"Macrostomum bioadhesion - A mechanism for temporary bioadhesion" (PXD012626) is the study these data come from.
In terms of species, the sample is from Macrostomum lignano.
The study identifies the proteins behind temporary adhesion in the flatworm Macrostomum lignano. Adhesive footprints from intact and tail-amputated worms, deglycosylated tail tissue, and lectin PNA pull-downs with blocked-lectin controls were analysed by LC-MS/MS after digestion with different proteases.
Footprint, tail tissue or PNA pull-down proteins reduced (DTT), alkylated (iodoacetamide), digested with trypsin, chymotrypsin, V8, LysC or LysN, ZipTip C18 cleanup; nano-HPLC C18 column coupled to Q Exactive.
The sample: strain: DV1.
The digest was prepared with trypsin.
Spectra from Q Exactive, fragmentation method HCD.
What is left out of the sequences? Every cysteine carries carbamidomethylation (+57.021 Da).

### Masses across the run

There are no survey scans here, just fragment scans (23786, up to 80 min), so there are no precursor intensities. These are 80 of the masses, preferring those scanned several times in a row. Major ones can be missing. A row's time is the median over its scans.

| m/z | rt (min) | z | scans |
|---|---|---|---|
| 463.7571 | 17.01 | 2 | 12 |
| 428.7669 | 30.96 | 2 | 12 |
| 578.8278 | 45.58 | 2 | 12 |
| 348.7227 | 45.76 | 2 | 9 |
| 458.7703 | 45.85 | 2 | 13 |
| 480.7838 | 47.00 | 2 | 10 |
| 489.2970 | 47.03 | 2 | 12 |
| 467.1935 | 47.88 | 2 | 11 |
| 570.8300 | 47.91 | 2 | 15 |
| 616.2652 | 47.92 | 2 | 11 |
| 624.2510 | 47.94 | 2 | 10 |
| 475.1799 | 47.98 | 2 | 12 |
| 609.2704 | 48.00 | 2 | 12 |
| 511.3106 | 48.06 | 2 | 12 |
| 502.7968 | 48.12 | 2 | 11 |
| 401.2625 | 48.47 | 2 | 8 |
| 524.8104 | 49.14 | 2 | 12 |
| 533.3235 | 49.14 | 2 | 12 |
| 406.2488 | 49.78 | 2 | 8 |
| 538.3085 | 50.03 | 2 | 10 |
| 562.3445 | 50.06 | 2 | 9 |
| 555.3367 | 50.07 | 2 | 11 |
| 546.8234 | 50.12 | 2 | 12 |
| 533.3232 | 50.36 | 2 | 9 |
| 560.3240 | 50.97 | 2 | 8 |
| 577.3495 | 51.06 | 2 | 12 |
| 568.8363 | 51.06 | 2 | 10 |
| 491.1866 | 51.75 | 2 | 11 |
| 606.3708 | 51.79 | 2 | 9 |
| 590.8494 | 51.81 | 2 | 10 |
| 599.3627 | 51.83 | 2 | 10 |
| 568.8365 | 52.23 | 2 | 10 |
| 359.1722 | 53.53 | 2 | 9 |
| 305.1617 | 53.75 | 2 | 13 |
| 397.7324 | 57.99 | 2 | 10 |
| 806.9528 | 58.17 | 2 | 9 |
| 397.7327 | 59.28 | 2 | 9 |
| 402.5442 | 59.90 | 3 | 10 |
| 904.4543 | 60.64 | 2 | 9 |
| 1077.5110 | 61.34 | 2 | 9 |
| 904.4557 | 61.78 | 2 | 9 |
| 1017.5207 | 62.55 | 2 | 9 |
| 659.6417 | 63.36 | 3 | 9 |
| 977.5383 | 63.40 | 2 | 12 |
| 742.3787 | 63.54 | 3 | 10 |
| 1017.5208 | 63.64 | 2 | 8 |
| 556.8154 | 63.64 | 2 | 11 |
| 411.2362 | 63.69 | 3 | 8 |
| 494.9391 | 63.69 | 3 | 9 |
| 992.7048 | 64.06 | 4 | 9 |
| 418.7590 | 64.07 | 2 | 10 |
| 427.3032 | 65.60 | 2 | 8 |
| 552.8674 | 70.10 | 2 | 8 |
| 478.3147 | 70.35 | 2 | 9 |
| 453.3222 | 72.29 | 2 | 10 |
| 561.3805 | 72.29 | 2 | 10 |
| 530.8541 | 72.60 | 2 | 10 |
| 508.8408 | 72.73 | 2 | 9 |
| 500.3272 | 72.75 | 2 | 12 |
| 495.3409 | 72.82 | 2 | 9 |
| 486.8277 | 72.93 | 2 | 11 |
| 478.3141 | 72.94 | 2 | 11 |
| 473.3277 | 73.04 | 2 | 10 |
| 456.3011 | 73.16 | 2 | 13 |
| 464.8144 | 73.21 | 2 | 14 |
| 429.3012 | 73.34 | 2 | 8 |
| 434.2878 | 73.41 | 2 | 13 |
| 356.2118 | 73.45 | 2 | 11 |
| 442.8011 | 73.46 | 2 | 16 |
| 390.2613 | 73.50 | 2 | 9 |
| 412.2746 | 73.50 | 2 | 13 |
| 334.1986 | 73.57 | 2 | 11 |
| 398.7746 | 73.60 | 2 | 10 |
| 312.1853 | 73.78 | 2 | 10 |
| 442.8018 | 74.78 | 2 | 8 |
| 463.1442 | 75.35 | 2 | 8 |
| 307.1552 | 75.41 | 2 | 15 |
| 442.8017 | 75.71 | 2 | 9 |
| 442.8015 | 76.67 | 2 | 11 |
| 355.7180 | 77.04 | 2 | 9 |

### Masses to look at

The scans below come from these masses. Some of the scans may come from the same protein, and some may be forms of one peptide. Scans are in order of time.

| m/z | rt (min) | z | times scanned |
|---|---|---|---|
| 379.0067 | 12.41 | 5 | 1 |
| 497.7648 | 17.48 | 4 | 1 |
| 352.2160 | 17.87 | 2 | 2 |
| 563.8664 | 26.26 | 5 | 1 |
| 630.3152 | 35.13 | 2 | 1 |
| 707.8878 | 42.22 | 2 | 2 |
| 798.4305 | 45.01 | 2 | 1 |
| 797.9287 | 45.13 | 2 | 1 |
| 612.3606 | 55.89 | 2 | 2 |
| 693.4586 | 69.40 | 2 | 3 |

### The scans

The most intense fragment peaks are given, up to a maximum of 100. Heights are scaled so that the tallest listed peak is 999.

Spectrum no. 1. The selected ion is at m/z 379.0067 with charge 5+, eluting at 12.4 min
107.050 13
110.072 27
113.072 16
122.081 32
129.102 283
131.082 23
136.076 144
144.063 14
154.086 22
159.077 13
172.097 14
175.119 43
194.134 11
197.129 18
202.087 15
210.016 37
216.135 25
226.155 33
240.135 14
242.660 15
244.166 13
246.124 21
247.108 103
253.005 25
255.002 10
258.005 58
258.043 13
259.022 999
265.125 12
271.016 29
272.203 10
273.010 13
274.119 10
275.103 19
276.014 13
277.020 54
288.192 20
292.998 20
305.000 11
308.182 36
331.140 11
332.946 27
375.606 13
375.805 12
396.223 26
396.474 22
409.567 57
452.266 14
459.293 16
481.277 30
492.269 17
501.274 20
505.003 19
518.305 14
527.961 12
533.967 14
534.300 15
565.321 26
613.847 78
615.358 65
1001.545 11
Explained peaks:
- 175.119: y1 +R
- 518.305: y4 +NTK
- 615.358: y5 +P
- 308.182: y5(2+)
- 1001.545: y8 +EEK
- 501.274: y8(2+)
- 565.321: y9(2+) +K
- 613.847: y10(2+) +P
- 409.567: y10(3+)
- 452.266: y11(3+) +K
- 481.277: y12(3+) +S
- 533.967: y14(3+) +GT
- 492.269: y8-H2O(2+)
- 274.119: b2-H2O
- 275.103: b2-NH3
- 331.140: b3-H2O
- 375.606: precursor-NH3(5+)
- 136.076: immonium Y
- 375.805: precursor-NH3(5+) 13C
- 534.300: y14(3+) 13C
Best hit: QYGTSKPKEEKPNTKR (99%)

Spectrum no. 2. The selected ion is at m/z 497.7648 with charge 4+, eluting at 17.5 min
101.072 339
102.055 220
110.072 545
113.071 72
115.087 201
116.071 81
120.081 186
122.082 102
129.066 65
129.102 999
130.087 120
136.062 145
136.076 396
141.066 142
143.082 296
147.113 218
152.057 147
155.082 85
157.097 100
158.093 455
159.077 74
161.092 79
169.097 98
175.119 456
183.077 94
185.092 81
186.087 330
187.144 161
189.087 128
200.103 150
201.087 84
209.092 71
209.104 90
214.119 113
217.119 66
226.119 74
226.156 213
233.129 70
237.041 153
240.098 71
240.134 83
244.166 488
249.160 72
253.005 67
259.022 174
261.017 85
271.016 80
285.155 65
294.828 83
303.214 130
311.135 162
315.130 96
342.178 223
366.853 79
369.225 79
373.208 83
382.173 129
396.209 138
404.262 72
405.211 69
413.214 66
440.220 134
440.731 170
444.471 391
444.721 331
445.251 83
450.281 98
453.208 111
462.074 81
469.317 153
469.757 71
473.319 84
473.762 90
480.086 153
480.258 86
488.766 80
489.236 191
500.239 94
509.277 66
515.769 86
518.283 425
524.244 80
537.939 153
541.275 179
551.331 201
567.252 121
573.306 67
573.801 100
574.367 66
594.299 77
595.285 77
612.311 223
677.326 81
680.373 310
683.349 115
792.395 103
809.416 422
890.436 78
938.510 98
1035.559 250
Explained peaks:
- 147.113: y1 +K
- 244.166: y2 +P
- 469.317: y4 +PK
- 938.510: y9
- 469.757: y9(2+)
- 1035.559: y10 +P
- 518.283: y10(2+)
- 541.275: b6
- 612.311: b7 +A
- 683.349: b8 +A
- 129.102: y1-H2O
- 130.087: y1-NH3
- 226.156: y2-H2O
- 509.277: y10-H2O(2+)
- 573.306: y11-H2O(2+)
- 573.801: y11-NH3(2+)
- 240.098: b2-NH3
- 311.135: b3-NH3
- 382.173: b4-NH3
- 453.208: b5-NH3
- 524.244: b6-NH3
- 594.299: b7-H2O
- 595.285: b7-NH3
- 101.072: a1
- 214.119: internal AAA
- 285.155: internal AAAA
- 342.178: internal QAAA
- 567.252: internal PSTSGH
- 110.072: immonium H
Best hit: QQAAAAAAAAQPSTSGHPKPK (90%)

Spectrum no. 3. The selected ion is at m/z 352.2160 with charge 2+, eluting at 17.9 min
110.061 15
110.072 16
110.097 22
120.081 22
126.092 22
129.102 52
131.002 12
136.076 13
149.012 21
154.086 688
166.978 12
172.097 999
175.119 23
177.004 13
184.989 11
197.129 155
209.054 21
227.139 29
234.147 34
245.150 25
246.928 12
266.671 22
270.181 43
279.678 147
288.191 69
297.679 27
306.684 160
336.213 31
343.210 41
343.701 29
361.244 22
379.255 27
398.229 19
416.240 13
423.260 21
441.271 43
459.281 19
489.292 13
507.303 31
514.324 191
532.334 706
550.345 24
Explained peaks: none
Best hit: no peptide assigned

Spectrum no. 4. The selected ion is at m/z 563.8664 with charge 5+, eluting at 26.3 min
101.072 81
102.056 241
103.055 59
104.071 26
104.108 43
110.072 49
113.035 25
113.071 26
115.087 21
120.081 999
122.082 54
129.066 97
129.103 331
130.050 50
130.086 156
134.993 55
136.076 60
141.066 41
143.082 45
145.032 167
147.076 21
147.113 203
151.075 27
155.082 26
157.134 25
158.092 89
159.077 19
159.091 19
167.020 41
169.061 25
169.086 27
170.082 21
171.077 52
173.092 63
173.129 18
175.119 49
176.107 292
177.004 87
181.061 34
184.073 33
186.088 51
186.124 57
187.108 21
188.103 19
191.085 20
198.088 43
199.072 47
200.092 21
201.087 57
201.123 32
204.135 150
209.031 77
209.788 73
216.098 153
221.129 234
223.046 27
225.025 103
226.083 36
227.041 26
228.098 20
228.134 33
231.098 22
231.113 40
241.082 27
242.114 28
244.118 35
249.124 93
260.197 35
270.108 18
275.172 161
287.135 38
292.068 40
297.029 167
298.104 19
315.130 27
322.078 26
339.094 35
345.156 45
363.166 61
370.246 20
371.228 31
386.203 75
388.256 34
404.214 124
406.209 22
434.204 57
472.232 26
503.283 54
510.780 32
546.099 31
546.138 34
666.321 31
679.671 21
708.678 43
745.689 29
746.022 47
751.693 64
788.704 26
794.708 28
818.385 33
Explained peaks: none
Best hit: no reliable match

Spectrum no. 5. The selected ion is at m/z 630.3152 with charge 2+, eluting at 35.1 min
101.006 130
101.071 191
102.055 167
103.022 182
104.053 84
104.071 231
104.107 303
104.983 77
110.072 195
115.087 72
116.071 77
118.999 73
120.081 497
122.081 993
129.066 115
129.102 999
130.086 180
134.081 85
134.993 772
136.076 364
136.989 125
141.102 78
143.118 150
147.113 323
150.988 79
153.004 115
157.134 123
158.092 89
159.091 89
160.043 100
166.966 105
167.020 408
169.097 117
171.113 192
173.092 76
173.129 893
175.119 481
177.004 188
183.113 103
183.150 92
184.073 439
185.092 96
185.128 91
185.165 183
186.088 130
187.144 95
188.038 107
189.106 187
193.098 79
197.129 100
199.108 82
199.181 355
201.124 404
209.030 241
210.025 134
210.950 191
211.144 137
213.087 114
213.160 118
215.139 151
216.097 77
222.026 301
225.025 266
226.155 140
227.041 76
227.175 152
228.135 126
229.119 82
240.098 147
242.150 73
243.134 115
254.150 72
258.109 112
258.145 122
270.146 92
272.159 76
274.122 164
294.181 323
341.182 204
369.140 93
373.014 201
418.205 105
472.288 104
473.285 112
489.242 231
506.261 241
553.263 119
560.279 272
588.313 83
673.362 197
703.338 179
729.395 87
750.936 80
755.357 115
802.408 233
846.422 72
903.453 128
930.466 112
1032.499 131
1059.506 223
Explained peaks:
- 175.119: y1 +R
- 418.205: y4 +AGD
- 489.242: y5 +A
- 560.279: y6 +A
- 673.362: y7 +L
- 802.408: y8 +E
- 930.466: y9 +Q
- 1059.506: y10 +E
- 201.124: b2 +TV
- 158.092: y1-NH3
- 183.113: b2-H2O
- 173.129: a2
- 101.071: immonium Q
- 102.055: immonium E
Best hit: TVEQELAAAGDR (99%)

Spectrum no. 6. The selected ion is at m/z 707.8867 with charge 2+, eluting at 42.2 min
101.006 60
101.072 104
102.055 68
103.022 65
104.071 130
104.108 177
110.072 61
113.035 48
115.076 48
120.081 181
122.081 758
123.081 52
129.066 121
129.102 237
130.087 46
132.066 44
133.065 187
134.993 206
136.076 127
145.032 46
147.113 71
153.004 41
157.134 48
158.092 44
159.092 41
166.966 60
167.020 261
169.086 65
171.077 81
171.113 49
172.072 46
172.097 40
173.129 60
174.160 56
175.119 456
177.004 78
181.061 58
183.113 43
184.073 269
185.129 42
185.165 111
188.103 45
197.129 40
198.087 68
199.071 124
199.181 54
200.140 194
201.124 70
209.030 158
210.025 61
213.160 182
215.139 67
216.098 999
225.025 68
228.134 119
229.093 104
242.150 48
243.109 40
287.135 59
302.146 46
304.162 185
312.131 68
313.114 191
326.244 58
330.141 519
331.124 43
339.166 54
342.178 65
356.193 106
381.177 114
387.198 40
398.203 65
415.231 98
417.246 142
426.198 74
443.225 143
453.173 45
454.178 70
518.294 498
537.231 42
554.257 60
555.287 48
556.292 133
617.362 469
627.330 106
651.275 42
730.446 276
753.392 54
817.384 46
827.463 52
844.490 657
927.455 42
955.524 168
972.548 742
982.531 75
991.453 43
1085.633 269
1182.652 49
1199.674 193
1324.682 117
Explained peaks:
- 175.119: y1 +R
- 304.162: y2 +E
- 417.246: y3 +I
- 518.294: y4 +T
- 617.362: y5 +V
- 730.446: y6 +L
- 844.490: y7 +N
- 972.548: y8 +Q
- 1085.633: y9 +L
- 1199.674: y10 +N
- 216.098: b2 +TN
- 330.141: b3 +N
- 443.225: b4 +L
- 158.092: y1-NH3
- 287.135: y2-NH3
- 827.463: y7-NH3
- 955.524: y8-NH3
- 1182.652: y10-NH3
- 198.087: b2-H2O
- 199.071: b2-NH3
- 312.131: b3-H2O
- 313.114: b3-NH3
- 426.198: b4-NH3
- 554.257: b5-NH3
- 188.103: a2
- 302.146: a3
- 415.231: a4
- 173.129: internal VT-CO
- 183.113: internal VT-H2O
- 185.165: internal LV-CO
- 197.129: internal TI-H2O
- 200.140: internal NL-CO
- 201.124: internal VT
- 213.160: internal LV
- 215.139: internal TI
- 228.134: internal NL
- 229.093: internal NN
- 242.150: internal LQ
- 243.109: internal QN
- 342.178: internal NNL
- 356.193: internal NLQ
- 101.072: immonium Q
- 102.055: immonium E
Best hit: TNNLQNLVTIER (99%)

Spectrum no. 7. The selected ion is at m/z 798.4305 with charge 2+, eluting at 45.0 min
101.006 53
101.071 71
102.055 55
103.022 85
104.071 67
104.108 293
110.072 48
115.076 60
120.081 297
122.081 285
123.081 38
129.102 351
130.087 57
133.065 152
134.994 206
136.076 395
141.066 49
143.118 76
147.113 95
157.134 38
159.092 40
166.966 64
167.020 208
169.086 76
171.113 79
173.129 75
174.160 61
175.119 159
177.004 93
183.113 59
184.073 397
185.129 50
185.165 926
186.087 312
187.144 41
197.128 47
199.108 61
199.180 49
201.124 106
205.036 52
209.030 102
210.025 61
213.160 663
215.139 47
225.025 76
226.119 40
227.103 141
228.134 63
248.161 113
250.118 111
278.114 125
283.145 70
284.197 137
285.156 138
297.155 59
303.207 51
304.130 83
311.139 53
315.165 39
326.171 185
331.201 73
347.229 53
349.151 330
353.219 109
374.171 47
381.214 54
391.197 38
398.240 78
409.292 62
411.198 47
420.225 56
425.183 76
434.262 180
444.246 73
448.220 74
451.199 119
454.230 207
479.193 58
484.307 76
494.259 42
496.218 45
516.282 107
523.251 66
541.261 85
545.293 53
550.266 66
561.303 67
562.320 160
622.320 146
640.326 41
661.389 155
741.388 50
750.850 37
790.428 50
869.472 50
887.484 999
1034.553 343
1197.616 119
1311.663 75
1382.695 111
Explained peaks:
- 147.113: y1 +K
- 248.161: y2 +T
- 347.229: y3 +V
- 434.262: y4 +S
- 562.320: y5 +Q
- 661.389: y6 +V
- 790.428: y7 +E
- 887.484: y8 +P
- 444.246: y8(2+)
- 1034.553: y9 +F
- 1197.616: y10 +Y
- 1311.663: y11 +N
- 1382.695: y12 +A
- 741.388: y13(2+) +V
- 213.160: b2 +IV
- 284.197: b3 +A
- 398.240: b4 +N
- 561.303: b5 +Y
- 129.102: y1-H2O
- 130.087: y1-NH3
- 545.293: y5-NH3
- 869.472: y8-H2O
- 381.214: b4-NH3
- 185.165: a2
- 143.118: internal VA-CO
- 171.113: internal VA
- 173.129: internal VT-CO
- 183.113: internal VT-H2O
- 186.087: internal AN
- 199.108: internal PE-CO
- 201.124: internal VT
- 227.103: internal PE
- 228.134: internal VQ
- 250.118: internal NY-CO
- 278.114: internal NY
- 283.145: internal YF-CO
- 285.156: internal VAN
- 297.155: internal VQS-H2O
- 311.139: internal YF
- 315.165: internal VQS
- 326.171: internal PEV
- 349.151: internal ANY
- 374.171: internal FPE
- 425.183: internal NYF
- 448.220: internal VANY
- 454.230: internal PEVQ
- 496.218: internal ANYF
- 541.261: internal PEVQS
- 640.326: internal PEVQSV
- 101.071: immonium Q
- 102.055: immonium E
- 120.081: immonium F
- 136.076: immonium Y
Best hit: IVANYFPEVQSVTK as its M+1 isotope (99%)

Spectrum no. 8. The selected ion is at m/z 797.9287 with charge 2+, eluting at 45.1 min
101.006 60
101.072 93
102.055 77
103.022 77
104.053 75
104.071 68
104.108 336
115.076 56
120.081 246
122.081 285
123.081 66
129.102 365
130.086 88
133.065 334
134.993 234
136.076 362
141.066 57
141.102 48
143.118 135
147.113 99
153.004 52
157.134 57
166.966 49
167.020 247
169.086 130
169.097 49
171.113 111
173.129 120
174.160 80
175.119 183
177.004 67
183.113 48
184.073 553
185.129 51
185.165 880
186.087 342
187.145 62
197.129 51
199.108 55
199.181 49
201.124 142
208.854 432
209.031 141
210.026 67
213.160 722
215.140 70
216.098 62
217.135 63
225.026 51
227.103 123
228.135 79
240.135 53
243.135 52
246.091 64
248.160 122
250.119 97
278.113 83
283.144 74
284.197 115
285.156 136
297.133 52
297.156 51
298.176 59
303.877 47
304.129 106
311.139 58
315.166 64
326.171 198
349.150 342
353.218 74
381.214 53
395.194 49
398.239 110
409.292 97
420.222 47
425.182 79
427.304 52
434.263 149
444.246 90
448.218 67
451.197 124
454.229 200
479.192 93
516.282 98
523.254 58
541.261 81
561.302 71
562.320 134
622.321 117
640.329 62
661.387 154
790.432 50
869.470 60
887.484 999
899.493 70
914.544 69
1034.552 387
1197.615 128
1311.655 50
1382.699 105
Explained peaks:
- 147.113: y1 +K
- 248.160: y2 +T
- 434.263: y4 +SV
- 562.320: y5 +Q
- 661.387: y6 +V
- 790.432: y7 +E
- 887.484: y8 +P
- 444.246: y8(2+)
- 1034.552: y9 +F
- 1197.615: y10 +Y
- 1311.655: y11 +N
- 1382.699: y12 +A
- 213.160: b2 +IV
- 284.197: b3 +A
- 398.239: b4 +N
- 561.302: b5 +Y
- 129.102: y1-H2O
- 130.086: y1-NH3
- 869.470: y8-H2O
- 381.214: b4-NH3
- 185.165: a2
- 285.156: internal VAN
- 297.156: internal VQS-H2O
- 315.166: internal VQS
- 326.171: internal PEV
- 349.150: internal ANY
- 425.182: internal NYF
- 448.218: internal VANY
- 454.229: internal PEVQ
- 541.261: internal PEVQS
- 640.329: internal PEVQSV
- 101.072: immonium Q
- 102.055: immonium E
- 120.081: immonium F
- 136.076: immonium Y
Best hit: IVANYFPEVQSVTK (99%)

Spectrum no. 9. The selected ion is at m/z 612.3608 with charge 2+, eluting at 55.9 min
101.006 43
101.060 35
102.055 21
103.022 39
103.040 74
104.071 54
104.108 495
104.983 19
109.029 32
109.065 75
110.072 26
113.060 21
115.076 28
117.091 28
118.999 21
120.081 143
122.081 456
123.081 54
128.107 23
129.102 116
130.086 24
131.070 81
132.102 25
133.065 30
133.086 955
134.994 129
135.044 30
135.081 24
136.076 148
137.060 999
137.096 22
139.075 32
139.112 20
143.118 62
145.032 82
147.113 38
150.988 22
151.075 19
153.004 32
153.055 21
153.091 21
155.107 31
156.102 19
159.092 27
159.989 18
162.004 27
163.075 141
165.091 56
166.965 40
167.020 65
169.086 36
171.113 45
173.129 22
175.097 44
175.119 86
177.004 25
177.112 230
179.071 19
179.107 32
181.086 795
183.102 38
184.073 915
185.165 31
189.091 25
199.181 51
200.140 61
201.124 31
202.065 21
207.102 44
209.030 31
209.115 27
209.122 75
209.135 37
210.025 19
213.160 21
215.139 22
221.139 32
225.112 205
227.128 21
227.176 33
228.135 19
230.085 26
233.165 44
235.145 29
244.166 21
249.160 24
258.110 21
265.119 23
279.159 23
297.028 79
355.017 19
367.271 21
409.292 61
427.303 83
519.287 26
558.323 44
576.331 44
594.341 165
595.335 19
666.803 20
Explained peaks: none
Best hit: unassigned

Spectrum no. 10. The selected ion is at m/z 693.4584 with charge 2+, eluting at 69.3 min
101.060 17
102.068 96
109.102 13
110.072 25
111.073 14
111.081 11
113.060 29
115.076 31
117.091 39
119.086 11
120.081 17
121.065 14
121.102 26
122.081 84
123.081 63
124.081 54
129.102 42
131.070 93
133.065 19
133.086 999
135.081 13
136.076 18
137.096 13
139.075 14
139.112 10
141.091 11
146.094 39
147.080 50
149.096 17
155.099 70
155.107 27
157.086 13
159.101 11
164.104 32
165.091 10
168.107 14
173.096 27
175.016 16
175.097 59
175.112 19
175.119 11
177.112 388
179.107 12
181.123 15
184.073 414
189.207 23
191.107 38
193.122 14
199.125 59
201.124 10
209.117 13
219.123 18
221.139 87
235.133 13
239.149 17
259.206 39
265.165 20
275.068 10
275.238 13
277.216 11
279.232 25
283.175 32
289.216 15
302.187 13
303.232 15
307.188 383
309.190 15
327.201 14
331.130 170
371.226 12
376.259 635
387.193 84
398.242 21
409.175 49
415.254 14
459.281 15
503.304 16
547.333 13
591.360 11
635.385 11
Explained peaks: none
Best hit: no reliable match

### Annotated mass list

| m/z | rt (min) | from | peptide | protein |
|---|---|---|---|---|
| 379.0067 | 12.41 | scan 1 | QYGTSKPKEEKPNTKR | Uncharacterized protein (A0A267F6Q1) |
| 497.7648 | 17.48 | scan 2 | QQAAAAAAAAQPSTSGHPKPK | Transporter (A0A1I8GI80) |
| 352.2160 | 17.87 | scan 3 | unlabelled | - |
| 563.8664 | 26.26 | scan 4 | unlabelled | - |
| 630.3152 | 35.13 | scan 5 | TVEQELAAAGDR | Transporter (A0A1I8GI80) |
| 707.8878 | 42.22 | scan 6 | TNNLQNLVTIER | Large ribosomal subunit protein eL22 (A0A267DFX9) |
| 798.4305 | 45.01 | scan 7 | IVANYFPEVQSVTK as its M+1 isotope | Uncharacterized protein (A0A267F6Q1) |
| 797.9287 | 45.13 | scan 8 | IVANYFPEVQSVTK | Uncharacterized protein (A0A267F6Q1) |
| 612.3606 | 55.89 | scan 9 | unlabelled | - |
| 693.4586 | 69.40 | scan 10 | probably an ethoxylated polymer, one of a series with steps of C2H4O | - |

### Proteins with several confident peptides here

- Scans 1, 7 and 8: 2 peptides of Uncharacterized protein (BOX15_Mlig024660g1, A0A267F6Q1). These scans cover residues 98-113 and 141-154 of its 381 residues.
- Scans 2 and 5: 2 peptides of Transporter (A0A1I8GI80). These scans cover residues 116-127 and 212-232 of its 699 residues.